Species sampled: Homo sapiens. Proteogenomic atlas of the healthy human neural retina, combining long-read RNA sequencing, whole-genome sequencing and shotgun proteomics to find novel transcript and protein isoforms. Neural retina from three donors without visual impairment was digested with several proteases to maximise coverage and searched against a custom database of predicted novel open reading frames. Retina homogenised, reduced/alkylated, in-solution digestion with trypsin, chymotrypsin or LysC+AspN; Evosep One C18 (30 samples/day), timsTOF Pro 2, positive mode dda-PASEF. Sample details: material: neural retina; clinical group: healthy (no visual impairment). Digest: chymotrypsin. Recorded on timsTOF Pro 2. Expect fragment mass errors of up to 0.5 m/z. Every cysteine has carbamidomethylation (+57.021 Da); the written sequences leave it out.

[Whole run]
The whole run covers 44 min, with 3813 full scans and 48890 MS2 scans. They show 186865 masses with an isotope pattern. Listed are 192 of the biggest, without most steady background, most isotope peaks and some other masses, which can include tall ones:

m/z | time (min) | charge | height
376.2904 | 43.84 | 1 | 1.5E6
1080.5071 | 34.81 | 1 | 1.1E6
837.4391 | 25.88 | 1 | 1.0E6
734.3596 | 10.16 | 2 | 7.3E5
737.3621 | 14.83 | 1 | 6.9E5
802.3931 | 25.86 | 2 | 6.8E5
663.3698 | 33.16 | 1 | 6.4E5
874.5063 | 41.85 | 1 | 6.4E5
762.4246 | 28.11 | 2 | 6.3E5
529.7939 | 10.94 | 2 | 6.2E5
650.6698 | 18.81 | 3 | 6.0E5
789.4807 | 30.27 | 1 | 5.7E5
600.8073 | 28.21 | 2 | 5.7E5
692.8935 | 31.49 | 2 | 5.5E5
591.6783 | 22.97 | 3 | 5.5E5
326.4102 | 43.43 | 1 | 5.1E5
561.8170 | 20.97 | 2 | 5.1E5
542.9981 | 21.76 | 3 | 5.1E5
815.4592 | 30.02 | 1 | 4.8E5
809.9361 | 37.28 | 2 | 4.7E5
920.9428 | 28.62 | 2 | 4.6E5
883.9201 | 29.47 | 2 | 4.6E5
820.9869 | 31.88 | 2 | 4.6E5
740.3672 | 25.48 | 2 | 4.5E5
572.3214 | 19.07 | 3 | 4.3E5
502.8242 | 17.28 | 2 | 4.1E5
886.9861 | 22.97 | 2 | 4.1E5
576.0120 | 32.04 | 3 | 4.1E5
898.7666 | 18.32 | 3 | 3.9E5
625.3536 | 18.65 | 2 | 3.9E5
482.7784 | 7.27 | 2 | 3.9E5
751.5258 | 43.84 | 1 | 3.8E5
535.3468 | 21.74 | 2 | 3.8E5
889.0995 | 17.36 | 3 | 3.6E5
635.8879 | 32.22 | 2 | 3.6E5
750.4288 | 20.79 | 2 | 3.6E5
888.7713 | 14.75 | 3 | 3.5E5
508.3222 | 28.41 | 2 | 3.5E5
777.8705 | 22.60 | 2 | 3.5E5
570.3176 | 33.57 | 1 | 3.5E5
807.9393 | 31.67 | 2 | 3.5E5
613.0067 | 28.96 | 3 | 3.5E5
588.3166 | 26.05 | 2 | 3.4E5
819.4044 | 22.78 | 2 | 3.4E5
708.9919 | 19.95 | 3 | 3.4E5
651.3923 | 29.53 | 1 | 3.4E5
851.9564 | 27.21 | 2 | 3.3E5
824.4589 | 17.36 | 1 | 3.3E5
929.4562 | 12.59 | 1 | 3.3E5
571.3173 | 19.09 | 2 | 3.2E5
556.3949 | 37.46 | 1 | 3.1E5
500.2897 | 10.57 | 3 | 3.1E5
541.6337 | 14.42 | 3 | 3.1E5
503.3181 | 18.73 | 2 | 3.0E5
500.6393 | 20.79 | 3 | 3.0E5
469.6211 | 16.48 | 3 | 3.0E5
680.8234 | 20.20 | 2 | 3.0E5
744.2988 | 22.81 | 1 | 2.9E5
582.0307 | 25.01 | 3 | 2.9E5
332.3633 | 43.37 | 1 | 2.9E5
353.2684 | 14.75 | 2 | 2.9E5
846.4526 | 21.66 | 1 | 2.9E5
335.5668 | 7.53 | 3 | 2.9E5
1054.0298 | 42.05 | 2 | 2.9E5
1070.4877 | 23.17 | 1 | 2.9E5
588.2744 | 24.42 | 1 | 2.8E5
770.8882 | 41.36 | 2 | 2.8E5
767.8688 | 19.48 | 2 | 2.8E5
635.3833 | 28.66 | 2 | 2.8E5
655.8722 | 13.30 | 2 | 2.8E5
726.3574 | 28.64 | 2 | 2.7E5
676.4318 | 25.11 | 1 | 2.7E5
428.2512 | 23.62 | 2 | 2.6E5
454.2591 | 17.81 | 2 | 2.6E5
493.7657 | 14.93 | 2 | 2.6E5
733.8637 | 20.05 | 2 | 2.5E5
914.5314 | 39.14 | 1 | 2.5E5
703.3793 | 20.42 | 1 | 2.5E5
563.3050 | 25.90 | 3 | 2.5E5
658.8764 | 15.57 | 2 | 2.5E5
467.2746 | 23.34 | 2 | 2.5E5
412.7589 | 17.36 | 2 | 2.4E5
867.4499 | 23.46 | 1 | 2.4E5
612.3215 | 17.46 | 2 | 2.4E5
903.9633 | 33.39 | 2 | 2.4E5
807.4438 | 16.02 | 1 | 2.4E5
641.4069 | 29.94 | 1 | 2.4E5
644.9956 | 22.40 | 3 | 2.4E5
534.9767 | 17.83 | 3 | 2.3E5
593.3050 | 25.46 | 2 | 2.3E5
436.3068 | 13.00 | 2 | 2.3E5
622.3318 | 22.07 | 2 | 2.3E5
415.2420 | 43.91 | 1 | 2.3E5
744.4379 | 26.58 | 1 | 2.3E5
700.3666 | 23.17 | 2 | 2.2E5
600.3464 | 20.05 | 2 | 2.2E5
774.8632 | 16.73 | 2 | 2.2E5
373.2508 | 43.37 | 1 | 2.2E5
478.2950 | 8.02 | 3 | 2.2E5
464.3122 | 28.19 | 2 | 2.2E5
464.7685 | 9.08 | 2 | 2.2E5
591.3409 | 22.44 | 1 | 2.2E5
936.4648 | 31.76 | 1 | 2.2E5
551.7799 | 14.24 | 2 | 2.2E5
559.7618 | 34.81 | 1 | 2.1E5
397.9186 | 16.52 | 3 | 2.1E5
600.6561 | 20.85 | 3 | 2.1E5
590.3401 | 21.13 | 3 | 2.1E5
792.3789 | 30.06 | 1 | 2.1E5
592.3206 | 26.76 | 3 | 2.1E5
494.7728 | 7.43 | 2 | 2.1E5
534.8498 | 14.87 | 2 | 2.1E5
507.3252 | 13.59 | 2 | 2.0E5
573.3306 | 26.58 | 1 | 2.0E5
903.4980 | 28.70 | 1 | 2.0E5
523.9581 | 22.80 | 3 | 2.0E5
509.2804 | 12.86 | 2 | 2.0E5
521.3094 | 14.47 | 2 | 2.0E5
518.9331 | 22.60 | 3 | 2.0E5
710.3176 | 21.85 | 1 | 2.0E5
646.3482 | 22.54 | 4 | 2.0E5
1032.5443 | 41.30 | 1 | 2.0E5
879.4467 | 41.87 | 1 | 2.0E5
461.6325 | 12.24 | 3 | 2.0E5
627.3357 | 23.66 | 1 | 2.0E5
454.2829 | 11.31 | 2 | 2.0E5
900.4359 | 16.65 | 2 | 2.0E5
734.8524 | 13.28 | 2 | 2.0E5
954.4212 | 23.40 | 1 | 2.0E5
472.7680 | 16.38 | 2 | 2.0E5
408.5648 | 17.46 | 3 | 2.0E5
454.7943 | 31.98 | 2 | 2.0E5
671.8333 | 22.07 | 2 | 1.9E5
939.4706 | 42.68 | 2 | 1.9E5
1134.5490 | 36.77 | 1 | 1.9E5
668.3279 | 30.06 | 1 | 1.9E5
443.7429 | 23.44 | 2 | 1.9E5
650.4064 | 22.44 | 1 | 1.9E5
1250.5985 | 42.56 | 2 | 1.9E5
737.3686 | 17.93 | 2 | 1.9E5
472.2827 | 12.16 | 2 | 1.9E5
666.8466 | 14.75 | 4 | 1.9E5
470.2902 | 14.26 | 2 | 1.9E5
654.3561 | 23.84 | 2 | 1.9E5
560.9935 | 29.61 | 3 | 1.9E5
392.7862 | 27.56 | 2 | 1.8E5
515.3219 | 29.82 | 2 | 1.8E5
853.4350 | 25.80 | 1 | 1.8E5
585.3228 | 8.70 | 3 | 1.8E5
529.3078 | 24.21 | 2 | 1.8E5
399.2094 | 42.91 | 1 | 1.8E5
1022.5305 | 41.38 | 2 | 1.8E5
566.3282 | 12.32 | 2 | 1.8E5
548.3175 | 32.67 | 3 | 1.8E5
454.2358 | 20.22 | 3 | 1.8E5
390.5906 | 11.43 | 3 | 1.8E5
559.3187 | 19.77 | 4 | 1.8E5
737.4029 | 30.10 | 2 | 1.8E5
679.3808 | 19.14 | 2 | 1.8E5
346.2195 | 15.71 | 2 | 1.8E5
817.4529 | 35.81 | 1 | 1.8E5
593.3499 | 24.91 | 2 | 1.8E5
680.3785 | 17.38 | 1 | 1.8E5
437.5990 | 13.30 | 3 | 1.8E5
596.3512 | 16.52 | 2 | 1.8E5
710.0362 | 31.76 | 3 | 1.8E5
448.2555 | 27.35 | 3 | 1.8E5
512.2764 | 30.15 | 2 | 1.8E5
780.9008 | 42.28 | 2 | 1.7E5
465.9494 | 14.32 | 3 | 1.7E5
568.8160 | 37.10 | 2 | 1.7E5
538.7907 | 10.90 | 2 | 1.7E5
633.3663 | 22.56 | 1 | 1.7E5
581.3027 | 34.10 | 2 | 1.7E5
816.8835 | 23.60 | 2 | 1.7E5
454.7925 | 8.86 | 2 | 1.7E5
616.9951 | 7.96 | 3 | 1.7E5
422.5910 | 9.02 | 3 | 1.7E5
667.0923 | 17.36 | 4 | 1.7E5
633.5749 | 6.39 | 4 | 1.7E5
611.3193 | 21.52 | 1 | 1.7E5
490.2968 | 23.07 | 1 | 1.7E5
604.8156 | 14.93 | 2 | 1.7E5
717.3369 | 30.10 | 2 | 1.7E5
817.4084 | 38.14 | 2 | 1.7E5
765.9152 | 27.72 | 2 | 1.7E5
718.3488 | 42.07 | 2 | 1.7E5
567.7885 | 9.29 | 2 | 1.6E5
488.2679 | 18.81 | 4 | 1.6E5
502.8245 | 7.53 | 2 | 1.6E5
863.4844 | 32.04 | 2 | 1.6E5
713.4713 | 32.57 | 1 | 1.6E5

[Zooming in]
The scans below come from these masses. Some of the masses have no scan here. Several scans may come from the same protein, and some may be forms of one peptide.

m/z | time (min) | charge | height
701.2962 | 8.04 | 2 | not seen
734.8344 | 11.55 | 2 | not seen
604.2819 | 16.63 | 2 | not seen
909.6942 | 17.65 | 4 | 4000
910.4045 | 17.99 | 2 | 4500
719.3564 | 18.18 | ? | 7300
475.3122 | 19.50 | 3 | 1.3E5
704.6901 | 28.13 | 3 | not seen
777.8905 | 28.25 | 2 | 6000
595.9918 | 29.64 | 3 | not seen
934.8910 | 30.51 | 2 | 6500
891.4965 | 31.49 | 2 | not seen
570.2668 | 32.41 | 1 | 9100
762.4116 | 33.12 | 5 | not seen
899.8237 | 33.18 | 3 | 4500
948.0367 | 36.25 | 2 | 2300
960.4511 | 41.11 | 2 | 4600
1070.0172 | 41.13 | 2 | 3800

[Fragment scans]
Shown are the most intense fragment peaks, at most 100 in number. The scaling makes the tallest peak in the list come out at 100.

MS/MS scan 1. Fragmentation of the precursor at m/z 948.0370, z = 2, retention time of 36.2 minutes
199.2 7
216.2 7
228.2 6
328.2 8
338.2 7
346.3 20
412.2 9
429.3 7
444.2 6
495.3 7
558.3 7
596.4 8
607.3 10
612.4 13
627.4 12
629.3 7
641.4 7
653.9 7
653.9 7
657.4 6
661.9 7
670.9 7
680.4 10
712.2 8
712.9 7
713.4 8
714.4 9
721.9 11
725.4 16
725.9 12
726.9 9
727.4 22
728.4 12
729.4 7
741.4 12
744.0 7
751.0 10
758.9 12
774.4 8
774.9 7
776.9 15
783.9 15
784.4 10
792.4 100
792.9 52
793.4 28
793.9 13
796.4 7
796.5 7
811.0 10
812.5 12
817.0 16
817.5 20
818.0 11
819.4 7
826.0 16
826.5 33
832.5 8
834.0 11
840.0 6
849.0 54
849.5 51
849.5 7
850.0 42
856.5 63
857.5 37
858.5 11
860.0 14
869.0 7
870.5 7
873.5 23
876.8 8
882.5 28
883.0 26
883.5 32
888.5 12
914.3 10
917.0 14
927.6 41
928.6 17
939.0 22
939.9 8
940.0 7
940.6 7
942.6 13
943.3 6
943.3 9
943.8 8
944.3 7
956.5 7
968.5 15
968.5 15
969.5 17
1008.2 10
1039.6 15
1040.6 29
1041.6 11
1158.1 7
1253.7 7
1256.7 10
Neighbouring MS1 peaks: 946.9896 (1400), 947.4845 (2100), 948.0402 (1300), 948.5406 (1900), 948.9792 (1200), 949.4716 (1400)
Peptide call: VVLPTETEVAPAKDVTLL
Reliability: 99%
Alternative assignments: none in contention
Protein: Microtubule-associated protein 4 (MAP4, P27816)
Matched peaks: 346.3 [y3], 856.5 [y8], 927.6 [y9], 1256.7 [y12], 744.0 [y14^2], 792.4 [y15^2], 849.0 [y16^2], 199.2 [b2], 968.5 [b9], 1039.6 [b10], 328.2 [y3-18], 741.4 [y7-18], 940.6 [a9], 939.0 [precursor-18^2], 857.5 [y8 iso1], 928.6 [y9 iso1]

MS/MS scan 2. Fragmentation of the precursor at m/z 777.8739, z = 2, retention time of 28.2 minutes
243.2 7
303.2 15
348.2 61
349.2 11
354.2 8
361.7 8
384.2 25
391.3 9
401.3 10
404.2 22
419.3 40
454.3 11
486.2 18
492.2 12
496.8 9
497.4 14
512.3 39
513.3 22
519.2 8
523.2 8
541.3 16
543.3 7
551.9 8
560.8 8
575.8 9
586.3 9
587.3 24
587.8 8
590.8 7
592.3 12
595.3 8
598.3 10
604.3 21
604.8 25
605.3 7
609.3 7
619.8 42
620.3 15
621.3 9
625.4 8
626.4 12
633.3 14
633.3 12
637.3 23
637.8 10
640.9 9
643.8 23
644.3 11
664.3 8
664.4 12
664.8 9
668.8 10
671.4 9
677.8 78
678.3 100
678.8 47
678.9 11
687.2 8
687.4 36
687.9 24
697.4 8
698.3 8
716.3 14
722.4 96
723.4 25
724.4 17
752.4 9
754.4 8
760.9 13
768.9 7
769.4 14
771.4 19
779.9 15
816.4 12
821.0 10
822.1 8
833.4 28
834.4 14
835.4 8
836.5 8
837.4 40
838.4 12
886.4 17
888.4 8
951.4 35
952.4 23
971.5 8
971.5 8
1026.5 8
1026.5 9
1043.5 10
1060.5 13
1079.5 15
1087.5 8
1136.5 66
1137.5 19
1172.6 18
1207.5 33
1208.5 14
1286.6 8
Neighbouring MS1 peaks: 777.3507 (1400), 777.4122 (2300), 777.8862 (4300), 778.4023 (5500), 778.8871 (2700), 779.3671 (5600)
Peptide call: SIFAGQNDPLKDSY
Reliability: 99%
Alternative assignments: none in contention
Protein: Microtubule-associated protein 4 (MAP4, P27816)
Matched peaks: 384.2 [y3], 512.3 [y4], 625.4 [y5], 722.4 [y6], 837.4 [y7], 951.4 [y8], 1079.5 [y9], 1136.5 [y10], 1207.5 [y11], 677.8 [y12^2], 348.2 [b3], 419.3 [b4], 604.3 [b6], 833.4 [b8], 1043.5 [b10], 1286.6 [b12], 687.4 [b13^2], 595.3 [y11-18^2], 401.3 [b4-18], 586.3 [b6-18], 587.3 [b6-17], 816.4 [b8-17], 1026.5 [b10-17], 391.3 [a4], 768.9 [precursor-18^2], 723.4 [y6 iso1], 834.4 [b8 iso1], 838.4 [y7 iso1], 952.4 [y8 iso1], 1137.5 [y10 iso1], 1208.5 [y11 iso1]

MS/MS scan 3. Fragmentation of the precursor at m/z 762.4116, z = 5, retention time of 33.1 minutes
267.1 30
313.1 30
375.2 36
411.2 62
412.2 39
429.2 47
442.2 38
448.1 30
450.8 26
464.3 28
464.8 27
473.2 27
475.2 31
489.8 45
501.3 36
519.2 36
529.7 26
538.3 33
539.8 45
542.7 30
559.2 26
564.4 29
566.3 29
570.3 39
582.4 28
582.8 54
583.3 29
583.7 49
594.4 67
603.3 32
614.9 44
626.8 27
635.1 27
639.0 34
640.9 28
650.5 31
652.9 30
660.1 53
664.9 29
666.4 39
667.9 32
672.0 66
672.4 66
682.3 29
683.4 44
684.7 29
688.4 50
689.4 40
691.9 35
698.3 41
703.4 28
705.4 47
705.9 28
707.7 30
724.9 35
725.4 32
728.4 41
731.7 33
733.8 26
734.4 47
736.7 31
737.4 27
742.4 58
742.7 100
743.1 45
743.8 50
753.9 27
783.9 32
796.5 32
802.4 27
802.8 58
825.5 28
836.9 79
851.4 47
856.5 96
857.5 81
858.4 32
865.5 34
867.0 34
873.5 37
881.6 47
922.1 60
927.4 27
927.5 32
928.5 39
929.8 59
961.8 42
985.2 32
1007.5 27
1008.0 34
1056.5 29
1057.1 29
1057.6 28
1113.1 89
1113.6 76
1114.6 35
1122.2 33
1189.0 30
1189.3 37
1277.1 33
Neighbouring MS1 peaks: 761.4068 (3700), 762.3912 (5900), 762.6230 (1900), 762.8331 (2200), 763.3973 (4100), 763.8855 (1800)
Peptide call: VKDVRWPTETDVSSAKNVVLPTETEVAPAKDVTLL
Reliability: 90%
Alternative assignments: none in contention
Protein: Microtubule-associated protein 4 (MAP4, P27816)
Matched peaks: 688.4 [y6], 856.5 [y8], 927.5 [y9], 464.3 [y9^2], 442.2 [b4], 881.6 [b7], 1056.5 [b19^2], 1113.1 [b20^2]

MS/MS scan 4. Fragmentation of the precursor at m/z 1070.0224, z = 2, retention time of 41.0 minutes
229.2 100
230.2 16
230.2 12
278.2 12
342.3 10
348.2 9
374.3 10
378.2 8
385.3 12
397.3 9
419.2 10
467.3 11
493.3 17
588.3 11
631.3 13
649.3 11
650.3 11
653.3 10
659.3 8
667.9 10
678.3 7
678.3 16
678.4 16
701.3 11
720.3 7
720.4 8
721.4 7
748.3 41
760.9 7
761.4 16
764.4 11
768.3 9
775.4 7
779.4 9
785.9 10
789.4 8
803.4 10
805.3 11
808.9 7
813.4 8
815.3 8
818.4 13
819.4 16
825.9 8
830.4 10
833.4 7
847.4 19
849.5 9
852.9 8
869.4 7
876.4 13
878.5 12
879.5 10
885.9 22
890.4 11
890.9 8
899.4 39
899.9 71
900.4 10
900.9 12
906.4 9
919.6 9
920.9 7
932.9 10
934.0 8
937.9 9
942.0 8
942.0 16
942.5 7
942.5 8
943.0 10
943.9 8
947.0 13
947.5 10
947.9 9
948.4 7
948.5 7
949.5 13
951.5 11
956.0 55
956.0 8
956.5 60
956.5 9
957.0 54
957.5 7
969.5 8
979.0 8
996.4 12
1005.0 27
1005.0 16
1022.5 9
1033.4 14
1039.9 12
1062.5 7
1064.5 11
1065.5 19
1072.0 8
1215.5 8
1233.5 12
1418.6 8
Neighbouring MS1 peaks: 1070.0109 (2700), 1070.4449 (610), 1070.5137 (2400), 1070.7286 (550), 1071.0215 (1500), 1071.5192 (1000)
Peptide call: AEAFDDVVGETVGKTDYIPL
Reliability: 99%
Alternative assignments: none in contention
Protein: Microtubule-associated protein 4 (MAP4, P27816)
Matched peaks: 229.2 [y2], 342.3 [y3], 849.5 [y7], 906.4 [y8], 419.2 [b4], 649.3 [b6], 748.3 [b7], 847.4 [b8], 1033.4 [b10], 1233.5 [b12], 1418.6 [b14], 899.4 [b17^2], 956.0 [b18^2], 631.3 [b6-18], 1215.5 [b12-18], 720.4 [a7], 819.4 [a8], 876.4 [a9]

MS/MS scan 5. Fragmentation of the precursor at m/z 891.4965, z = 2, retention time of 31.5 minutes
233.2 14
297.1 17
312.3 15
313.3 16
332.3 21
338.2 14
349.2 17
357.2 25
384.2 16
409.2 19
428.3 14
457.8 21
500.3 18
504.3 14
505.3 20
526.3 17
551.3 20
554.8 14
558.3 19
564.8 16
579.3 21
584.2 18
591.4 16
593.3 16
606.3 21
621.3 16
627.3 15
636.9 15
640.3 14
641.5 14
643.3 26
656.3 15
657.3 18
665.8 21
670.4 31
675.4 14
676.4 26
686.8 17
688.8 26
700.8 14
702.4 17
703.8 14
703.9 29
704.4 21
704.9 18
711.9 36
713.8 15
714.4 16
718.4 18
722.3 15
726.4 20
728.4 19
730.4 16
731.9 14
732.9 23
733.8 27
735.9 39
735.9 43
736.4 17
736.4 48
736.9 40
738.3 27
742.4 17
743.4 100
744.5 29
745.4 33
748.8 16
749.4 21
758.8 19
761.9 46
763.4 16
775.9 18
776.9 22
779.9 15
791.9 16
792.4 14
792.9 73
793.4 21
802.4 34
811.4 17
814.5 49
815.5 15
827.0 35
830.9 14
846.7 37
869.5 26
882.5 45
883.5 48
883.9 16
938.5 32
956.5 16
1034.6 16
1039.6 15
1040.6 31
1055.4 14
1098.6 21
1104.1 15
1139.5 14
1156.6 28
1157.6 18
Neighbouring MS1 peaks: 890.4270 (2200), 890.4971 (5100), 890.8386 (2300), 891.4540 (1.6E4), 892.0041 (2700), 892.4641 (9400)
Relative to scan 1, this peptide measures about 113.08 Da lighter. Recurring here: scan 1's b10. Shifted by that mass, divided by the ion's charge: scan 1's y3 to 233.2 (y2 here), y8 to 743.4 (y7 here), y9 to 814.5 (y8 here), y15^2 to 735.9 (y14^2 here).
Peptide call: VVLPTETEVAPAKDVTL
Reliability: 99%
Alternative assignments: none in contention
Protein: Microtubule-associated protein 4 (MAP4, P27816)
Matched peaks: 233.2 [y2], 332.3 [y3], 743.4 [y7], 814.5 [y8], 735.9 [y14^2], 312.3 [b3], 409.2 [b4], 869.5 [b8], 1039.6 [b10], 621.3 [b6-18], 722.3 [b7-18], 882.5 [precursor-18^2], 744.5 [y7 iso1], 815.5 [y8 iso1]

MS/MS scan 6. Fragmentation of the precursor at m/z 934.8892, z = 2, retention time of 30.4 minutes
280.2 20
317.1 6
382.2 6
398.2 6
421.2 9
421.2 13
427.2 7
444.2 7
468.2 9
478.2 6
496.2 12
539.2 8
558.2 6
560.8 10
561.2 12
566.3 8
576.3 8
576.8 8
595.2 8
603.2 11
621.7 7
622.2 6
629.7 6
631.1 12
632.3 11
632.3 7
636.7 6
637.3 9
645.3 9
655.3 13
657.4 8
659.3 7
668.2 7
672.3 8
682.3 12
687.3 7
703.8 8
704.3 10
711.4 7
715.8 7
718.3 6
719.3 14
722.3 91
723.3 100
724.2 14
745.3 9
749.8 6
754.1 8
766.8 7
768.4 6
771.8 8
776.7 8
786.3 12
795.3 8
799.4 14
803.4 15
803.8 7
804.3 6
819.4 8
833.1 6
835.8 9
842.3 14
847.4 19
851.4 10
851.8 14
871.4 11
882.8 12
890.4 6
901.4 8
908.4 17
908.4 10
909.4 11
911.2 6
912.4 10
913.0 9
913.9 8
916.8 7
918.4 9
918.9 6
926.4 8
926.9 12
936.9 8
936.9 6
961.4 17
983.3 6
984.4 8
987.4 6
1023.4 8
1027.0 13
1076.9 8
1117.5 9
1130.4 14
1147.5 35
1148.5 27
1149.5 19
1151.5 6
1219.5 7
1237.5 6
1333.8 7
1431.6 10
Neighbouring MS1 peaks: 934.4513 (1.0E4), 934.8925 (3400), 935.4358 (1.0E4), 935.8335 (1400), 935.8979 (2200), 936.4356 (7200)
Peptide call: QEYPNSQNWPEDTNF
Reliability: 99%
Alternative assignments: none in contention
Protein: Microtubule-associated protein 4 (MAP4, P27816)
Matched peaks: 280.2 [y2], 496.2 [y4], 722.3 [y6], 908.4 [y7], 1237.5 [y10], 421.2 [b3], 632.3 [b5], 719.3 [b6], 847.4 [b7], 961.4 [b8], 1147.5 [b9], 478.2 [y4-18], 704.3 [y6-18], 890.4 [y7-18], 1219.5 [y10-18], 1431.6 [y12-17], 1130.4 [b9-17], 819.4 [a7], 1148.5 [b9 iso1]

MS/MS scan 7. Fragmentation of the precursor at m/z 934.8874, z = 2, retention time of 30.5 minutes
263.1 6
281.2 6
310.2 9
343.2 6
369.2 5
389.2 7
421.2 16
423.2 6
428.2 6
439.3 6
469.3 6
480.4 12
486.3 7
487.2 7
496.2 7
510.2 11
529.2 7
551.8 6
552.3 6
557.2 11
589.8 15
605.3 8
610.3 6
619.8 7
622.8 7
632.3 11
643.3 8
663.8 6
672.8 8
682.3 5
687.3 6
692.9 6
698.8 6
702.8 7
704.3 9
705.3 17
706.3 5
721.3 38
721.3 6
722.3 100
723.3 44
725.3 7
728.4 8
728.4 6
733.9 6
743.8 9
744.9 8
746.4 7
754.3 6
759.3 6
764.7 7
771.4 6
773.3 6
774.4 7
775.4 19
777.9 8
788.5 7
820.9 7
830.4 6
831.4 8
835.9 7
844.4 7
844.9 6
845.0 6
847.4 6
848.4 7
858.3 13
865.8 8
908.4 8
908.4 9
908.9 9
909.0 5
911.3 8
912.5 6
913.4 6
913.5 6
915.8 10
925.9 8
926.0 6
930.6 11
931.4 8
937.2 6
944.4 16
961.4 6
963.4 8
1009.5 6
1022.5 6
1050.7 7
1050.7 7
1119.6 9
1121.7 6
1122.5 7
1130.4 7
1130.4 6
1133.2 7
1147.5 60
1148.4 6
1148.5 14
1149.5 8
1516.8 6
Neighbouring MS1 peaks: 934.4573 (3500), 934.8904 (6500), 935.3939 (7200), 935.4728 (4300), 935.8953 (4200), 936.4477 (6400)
Same precursor as scan 6 and at about the same time. Recurring here: scan 6's b3, b5, b7, b8, b9, y4, y6 and y7.
Peptide call: QEYPNSQNWPEDTNF
Reliability: 90%
Alternative assignments: none in contention
Protein: Microtubule-associated protein 4 (MAP4, P27816)
Matched peaks: 496.2 [y4], 722.3 [y6], 908.4 [y7], 1022.5 [y8], 421.2 [b3], 632.3 [b5], 847.4 [b7], 961.4 [b8], 1147.5 [b9], 263.1 [y2-17], 704.3 [y6-18], 705.3 [y6-17], 944.4 [b8-17], 1130.4 [b9-17], 925.9 [precursor-18^2], 706.3 [y6-17 iso1], 723.3 [y6 iso1], 1148.4 [b9 iso1]

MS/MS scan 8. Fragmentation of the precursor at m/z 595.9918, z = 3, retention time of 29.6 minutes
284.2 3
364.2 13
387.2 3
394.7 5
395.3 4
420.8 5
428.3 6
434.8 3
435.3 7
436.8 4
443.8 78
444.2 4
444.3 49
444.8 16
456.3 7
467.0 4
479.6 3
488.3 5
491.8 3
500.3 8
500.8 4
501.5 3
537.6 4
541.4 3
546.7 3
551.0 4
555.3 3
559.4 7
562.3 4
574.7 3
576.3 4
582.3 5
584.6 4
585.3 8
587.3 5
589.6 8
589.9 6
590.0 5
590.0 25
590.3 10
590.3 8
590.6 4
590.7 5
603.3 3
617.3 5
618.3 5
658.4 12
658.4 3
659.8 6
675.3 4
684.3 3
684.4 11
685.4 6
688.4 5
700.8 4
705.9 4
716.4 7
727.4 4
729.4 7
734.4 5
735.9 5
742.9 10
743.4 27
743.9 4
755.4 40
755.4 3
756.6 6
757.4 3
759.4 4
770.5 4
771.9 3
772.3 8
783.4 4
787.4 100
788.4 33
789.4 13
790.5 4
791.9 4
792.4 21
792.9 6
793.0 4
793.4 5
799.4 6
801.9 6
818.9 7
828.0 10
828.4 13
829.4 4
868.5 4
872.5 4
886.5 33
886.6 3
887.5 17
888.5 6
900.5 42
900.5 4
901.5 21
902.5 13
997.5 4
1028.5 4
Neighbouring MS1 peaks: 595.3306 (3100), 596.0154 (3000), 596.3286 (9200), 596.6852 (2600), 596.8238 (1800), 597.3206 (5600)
Peptide call: ALVKDMELPTEKEVAL
Reliability: 99%
Alternative assignments: none in contention
Protein: Microtubule-associated protein 4 (MAP4, P27816)
Matched peaks: 559.4 [y5], 688.4 [y6], 789.4 [y7], 886.5 [y8], 443.8 [y8^2], 658.4 [b6], 787.4 [b7], 900.5 [b8], 997.5 [b9], 828.0 [b15^2], 772.3 [y7-17], 742.9 [b13^2 or y13-18^2], 792.4 [b14^2 or y14-18^2], 590.0 [precursor-18^3], 788.4 [b7 iso1], 790.5 [y7 iso1]

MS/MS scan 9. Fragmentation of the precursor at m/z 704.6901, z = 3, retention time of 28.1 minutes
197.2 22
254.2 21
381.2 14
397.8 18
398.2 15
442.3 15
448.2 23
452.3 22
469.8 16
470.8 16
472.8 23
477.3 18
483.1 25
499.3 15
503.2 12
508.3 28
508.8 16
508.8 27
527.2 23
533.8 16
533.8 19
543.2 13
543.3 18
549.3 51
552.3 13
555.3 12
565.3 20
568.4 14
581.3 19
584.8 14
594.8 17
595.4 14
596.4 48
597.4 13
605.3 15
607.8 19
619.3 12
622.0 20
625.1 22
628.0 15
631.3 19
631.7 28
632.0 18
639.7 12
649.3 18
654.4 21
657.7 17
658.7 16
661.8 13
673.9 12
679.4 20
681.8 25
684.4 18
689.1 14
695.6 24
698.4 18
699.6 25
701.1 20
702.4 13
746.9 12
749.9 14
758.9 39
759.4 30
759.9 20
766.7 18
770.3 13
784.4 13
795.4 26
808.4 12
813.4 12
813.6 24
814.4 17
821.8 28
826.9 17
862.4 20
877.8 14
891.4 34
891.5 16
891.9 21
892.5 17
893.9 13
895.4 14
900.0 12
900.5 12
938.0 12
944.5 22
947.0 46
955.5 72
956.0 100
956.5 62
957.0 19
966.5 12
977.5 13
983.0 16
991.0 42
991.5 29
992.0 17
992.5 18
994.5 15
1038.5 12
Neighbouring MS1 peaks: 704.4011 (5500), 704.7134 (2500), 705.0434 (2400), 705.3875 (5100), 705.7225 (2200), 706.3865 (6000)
Peptide call: ELAKEIEMASEERPPAQAL
Reliability: 99%
Alternative assignments: none in contention
Protein: Microtubule-associated protein 4 (MAP4, P27816)
Matched peaks: 499.3 [y5], 596.4 [y6], 549.3 [y10^2], 584.8 [y11^2], 900.0 [y16^2], 442.3 [b4], 684.4 [b6], 813.4 [b7], 944.5 [b8], 508.3 [b9^2], 758.9 [b13^2], 891.4 [b16^2], 956.0 [b17^2], 991.0 [b18^2], 795.4 [b7-18], 947.0 [b17-18^2 or b17-17^2], 597.4 [y6 iso1]

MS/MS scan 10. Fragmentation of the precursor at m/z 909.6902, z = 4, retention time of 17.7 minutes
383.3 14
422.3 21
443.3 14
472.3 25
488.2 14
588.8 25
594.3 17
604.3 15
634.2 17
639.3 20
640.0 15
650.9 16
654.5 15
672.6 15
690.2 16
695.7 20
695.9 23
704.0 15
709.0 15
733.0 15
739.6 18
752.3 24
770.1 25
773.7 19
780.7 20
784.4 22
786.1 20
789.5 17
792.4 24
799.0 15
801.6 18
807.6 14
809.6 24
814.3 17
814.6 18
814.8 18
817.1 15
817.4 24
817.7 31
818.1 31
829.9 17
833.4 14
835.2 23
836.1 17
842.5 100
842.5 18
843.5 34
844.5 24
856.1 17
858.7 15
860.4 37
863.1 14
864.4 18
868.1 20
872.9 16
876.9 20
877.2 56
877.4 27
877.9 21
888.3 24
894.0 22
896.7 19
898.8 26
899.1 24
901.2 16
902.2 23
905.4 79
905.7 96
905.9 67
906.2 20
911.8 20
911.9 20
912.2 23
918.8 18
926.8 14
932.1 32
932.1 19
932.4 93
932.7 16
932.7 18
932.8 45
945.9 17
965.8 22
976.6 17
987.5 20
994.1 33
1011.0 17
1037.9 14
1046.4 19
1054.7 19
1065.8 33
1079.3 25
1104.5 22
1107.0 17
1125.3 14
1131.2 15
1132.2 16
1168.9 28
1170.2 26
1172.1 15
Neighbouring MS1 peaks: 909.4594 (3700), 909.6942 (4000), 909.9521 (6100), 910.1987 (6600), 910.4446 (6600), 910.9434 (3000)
Peptide call: DVDEKTGNSESKKKPCSETSQIEDTPSSKPTLL
Reliability: 85%
Alternative assignments: something unlisted (15%)
Protein: Microtubule-associated protein 4 (MAP4, P27816)
Matched peaks: 443.3 [y4], 842.5 [y8], 945.9 [b17^2], 1104.5 [b20^2], 860.4 [b23^3], 932.4 [b25^3], 905.4 [precursor-18^4]

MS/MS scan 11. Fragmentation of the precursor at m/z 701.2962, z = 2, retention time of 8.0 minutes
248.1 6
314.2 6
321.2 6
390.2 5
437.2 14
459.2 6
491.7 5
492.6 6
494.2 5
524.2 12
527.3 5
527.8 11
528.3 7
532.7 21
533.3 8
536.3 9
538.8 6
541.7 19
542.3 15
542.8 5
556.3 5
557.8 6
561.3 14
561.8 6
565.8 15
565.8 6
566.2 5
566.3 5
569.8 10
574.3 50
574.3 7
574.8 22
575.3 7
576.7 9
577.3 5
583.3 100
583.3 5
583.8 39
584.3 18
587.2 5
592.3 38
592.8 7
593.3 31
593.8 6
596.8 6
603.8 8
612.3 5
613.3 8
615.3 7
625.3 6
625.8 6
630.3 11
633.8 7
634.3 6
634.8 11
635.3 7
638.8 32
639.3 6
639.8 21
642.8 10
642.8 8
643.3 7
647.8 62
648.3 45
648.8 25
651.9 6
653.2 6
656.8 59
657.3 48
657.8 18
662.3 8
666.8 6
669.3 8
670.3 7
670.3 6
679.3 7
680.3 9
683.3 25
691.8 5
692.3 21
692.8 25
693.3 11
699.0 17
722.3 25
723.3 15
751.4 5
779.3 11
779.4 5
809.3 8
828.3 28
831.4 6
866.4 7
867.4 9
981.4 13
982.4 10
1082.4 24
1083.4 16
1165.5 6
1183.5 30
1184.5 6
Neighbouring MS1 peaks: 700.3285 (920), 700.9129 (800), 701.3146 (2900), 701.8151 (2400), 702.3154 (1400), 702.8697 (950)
Peptide call: ANGGHGVEGSDTTEA
Reliability: 99%
Alternative assignments: none in contention
Protein: a variant or close relative of Microtubule-associated protein 4 (MAP4, P27816)
Matched peaks: 536.3 [y5], 680.3 [y7], 809.3 [y8], 437.2 [b5], 494.2 [b6], 722.3 [b8], 779.3 [b9], 866.4 [b10], 981.4 [b11], 1082.4 [b12], 1183.5 [b13], 592.3 [b13^2], 662.3 [y7-18], 1165.5 [b13-18], 656.8 [b14^2 or y14-18^2], 692.3 [precursor-18^2], 723.3 [b8 iso1], 982.4 [b11 iso1], 1083.4 [b12 iso1], 1184.5 [b13 iso1]

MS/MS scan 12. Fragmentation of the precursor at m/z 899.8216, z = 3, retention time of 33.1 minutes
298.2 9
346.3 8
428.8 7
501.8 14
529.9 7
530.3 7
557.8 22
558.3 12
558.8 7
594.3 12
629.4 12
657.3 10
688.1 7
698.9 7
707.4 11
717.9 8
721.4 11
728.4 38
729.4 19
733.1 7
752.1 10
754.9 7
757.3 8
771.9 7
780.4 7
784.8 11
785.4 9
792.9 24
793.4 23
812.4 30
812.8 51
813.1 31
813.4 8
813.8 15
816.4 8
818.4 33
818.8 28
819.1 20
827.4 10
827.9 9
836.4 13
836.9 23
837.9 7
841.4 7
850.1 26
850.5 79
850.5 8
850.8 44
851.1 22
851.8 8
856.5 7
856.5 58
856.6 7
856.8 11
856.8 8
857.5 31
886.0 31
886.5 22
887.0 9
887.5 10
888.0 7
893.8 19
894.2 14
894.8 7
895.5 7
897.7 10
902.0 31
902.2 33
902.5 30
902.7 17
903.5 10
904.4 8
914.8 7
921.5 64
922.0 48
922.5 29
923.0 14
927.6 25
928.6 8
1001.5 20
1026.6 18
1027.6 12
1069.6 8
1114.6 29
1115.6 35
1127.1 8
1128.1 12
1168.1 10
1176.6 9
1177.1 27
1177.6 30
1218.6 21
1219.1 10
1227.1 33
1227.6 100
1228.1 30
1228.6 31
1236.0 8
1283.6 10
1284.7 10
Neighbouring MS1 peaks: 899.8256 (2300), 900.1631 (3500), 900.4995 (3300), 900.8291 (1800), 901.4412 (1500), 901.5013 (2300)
Against scan 1, this peptide measures about 802.38 Da heavier. The peaks in common include that scan's y3, y8 and y9. Shifted by that mass: that scan's b2 to 1001.5 (b10 here).
Peptide call: TDVSSAKNVVLPTETEVAPAKDVTLL
Reliability: 99%
Alternative assignments: none in contention
Protein: Microtubule-associated protein 4 (MAP4, P27816)
Matched peaks: 346.3 [y3], 856.5 [y8], 428.8 [y8^2], 927.6 [y9], 1026.6 [y10], 902.5 [b9], 1001.5 [b10], 1114.6 [b11], 557.8 [b11^2], 657.3 [b13^2], 721.4 [b14^2], 771.9 [b15^2], 836.4 [b16^2], 886.0 [b17^2], 921.5 [b18^2], 1127.1 [b22^2], 1177.1 [b23^2], 1227.6 [b24^2], 818.4 [b24^3], 1283.6 [b25^2], 298.2 [b3-18], 893.8 [precursor-18^3], 928.6 [y9 iso1], 1027.6 [y10 iso1]

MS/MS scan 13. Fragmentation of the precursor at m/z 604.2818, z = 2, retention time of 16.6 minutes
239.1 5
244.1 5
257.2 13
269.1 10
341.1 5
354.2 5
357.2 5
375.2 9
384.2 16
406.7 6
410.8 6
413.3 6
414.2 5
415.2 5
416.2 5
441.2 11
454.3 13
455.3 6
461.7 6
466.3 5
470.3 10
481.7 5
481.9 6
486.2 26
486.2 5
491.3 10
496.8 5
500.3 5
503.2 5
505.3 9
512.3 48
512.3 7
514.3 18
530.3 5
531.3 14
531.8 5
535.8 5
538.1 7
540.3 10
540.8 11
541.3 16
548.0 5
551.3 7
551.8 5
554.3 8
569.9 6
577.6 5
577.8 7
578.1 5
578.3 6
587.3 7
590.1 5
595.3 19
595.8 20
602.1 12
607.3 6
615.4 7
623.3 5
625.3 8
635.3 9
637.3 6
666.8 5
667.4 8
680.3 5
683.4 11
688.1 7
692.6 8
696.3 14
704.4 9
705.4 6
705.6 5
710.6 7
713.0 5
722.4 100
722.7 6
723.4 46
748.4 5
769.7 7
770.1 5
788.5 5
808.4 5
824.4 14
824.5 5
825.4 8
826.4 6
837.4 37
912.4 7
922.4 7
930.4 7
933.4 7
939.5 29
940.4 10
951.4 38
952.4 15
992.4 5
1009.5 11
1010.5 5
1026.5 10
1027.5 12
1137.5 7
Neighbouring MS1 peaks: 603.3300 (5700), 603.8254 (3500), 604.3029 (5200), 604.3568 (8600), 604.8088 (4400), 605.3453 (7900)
Against scan 2, this peptide measures about 347.18 Da lighter. Recurring here: that scan's y3, y4, y5, y6, y7 and y8. Moved by the same mass: that scan's b6 to 257.2 (b3 here), b8 to 486.2 (b5 here), b10 to 696.3 (b7 here), b12 to 939.5 (b9 here).
Peptide call: AGQNDPLKDSY
Reliability: 99%
Alternative assignments: none in contention
Protein: Microtubule-associated protein 4 (MAP4, P27816)
Matched peaks: 269.1 [y2], 384.2 [y3], 512.3 [y4], 625.3 [y5], 722.4 [y6], 837.4 [y7], 951.4 [y8], 540.3 [y9^2], 257.2 [b3], 486.2 [b5], 696.3 [b7], 824.4 [b8], 939.5 [b9], 470.3 [b9^2], 1026.5 [b10], 607.3 [y5-18], 704.4 [y6-18], 933.4 [y8-18], 239.1 [b3-18], 354.2 [b4-17], 922.4 [b9-17], 1009.5 [b10-17], 595.3 [precursor-18^2], 940.4 [b9 iso1], 952.4 [y8 iso1], 1010.5 [b10-17 iso1]

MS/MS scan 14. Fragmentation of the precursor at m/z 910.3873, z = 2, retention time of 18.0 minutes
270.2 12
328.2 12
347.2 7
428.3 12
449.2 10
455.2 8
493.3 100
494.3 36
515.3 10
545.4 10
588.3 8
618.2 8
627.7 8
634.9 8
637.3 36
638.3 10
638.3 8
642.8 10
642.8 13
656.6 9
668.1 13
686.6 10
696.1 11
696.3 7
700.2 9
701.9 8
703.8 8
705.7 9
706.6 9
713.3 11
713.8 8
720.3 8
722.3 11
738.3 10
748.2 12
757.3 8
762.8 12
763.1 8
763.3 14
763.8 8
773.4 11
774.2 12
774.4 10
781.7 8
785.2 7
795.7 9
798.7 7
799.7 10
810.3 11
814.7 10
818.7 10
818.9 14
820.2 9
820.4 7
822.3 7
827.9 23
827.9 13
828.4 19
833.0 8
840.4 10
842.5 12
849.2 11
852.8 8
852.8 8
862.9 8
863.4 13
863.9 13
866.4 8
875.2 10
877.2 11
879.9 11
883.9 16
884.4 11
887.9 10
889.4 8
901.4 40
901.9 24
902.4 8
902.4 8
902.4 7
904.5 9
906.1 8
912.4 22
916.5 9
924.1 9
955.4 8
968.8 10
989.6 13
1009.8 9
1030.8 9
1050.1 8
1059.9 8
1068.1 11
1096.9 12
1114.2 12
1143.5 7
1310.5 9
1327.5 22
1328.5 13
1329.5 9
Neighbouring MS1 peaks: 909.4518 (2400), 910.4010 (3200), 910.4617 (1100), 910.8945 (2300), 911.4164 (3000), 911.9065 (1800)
Peptide call: ANGGHGVEGSDTTGSPTEF
Reliability: 99%
Alternative assignments: none in contention
Protein: Microtubule-associated protein 4 (MAP4, P27816)
Matched peaks: 493.3 [y4], 637.3 [y6], 738.3 [y7], 722.3 [b8], 866.4 [b10], 1327.5 [b15], 720.3 [y7-18], 822.3 [y8-17], 1310.5 [b15-17], 901.4 [precursor-18^2], 638.3 [y6 iso1], 1328.5 [b15 iso1]

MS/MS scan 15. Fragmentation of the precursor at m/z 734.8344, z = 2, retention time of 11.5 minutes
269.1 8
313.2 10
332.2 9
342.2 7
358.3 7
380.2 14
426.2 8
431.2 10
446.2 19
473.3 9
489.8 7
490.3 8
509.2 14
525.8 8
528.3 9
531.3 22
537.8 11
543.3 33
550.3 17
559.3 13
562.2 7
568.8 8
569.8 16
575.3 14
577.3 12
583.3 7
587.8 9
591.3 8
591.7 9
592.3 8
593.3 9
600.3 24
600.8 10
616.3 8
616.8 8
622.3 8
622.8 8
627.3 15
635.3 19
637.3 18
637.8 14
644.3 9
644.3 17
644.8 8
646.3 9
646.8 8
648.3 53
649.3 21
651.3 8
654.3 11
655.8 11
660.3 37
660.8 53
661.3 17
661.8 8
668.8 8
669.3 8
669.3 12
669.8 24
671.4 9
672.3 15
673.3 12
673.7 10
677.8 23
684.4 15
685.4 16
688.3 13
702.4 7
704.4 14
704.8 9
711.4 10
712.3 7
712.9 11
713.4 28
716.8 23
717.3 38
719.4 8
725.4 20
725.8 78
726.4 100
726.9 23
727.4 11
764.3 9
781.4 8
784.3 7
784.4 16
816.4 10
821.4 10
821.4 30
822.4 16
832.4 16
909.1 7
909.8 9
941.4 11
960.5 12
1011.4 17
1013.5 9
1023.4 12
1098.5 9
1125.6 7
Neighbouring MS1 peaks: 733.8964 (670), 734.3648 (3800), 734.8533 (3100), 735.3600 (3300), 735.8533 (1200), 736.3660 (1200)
Peptide call: KTTDMAPSKETEM
Reliability: 99%
Alternative assignments: none in contention
Protein: Microtubule-associated protein 4 (MAP4, P27816)
Matched peaks: 380.2 [y3], 509.2 [y4], 637.3 [y5], 821.4 [y7], 1023.4 [y9], 569.8 [y10^2], 446.2 [b4], 577.3 [b5], 648.3 [b6], 832.4 [b8], 960.5 [b9], 660.3 [b12^2], 313.2 [b3-18], 559.3 [b5-18], 717.3 [a7], 725.8 [precursor-18^2], 649.3 [b6 iso1], 822.4 [y7 iso1]

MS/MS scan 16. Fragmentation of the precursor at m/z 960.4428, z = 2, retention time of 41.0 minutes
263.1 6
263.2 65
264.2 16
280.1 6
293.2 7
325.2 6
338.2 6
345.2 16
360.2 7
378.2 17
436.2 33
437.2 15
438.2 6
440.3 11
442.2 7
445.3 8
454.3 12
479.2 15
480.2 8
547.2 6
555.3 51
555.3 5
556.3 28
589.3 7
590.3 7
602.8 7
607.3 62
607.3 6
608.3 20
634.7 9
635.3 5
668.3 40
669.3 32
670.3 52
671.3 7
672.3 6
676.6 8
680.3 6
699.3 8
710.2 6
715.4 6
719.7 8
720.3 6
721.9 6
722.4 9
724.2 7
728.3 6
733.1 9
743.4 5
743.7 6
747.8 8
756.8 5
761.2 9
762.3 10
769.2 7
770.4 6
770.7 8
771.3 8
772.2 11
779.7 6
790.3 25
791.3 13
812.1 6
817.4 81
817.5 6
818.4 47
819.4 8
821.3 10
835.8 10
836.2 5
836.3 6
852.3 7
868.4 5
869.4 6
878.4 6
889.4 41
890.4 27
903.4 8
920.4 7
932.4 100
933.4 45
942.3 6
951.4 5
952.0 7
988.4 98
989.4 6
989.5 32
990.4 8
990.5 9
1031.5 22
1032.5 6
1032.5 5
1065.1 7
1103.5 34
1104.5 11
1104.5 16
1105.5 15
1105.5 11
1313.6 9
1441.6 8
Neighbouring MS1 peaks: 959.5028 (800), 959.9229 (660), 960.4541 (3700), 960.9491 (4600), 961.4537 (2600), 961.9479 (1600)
Peptide call: CFQPEQVVDPIQTDPF
Reliability: 99%
Alternative assignments: none in contention
Protein: Microtubule-associated protein 4 (MAP4, P27816)
Matched peaks: 263.2 [y2], 378.2 [y3], 479.2 [y4], 607.3 [y5], 720.3 [y6], 817.4 [y7], 932.4 [y8], 1031.5 [y9], 436.2 [b3], 790.3 [b6], 889.4 [b7], 988.4 [b8], 1103.5 [b9], 1313.6 [b11], 1441.6 [b12], 360.2 [y3-18], 589.3 [y5-18], 772.2 [b6-18], 280.1 [a2], 762.3 [a6], 951.4 [precursor-18^2], 791.3 [b6 iso1], 890.4 [b7 iso1], 933.4 [y8 iso1], 989.4 [b8 iso1], 1032.5 [y9 iso1], 1104.5 [b9 iso1]

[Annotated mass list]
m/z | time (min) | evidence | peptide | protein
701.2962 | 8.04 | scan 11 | ANGGHGVEGSDTTEA | a variant or close relative of MAP4
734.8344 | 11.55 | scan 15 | KTTDMAPSKETEM | MAP4
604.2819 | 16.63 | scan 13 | AGQNDPLKDSY | MAP4
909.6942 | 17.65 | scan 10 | DVDEKTGNSESKKKPCSETSQIEDTPSSKPTLL | MAP4
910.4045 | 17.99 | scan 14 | ANGGHGVEGSDTTGSPTEF | MAP4
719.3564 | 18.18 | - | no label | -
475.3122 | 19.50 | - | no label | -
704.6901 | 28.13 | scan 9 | ELAKEIEMASEERPPAQAL | MAP4
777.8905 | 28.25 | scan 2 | SIFAGQNDPLKDSY | MAP4
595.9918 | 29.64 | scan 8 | ALVKDMELPTEKEVAL | MAP4
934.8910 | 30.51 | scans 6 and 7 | QEYPNSQNWPEDTNF | MAP4
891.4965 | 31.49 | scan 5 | VVLPTETEVAPAKDVTL | MAP4
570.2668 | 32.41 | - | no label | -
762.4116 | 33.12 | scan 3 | VKDVRWPTETDVSSAKNVVLPTETEVAPAKDVTLL | MAP4
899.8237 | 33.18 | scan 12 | TDVSSAKNVVLPTETEVAPAKDVTLL | MAP4
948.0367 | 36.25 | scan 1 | VVLPTETEVAPAKDVTLL | MAP4
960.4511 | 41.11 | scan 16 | CFQPEQVVDPIQTDPF | MAP4
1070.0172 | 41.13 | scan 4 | AEAFDDVVGETVGKTDYIPL | MAP4

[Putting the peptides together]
- Scans 1, 2, 3, 4, 5, 6, 7, 8, 9, 10, 11, 12, 13, 14, 15 and 16: 15 peptides of Microtubule-associated protein 4 (MAP4, P27816) or of its close relatives.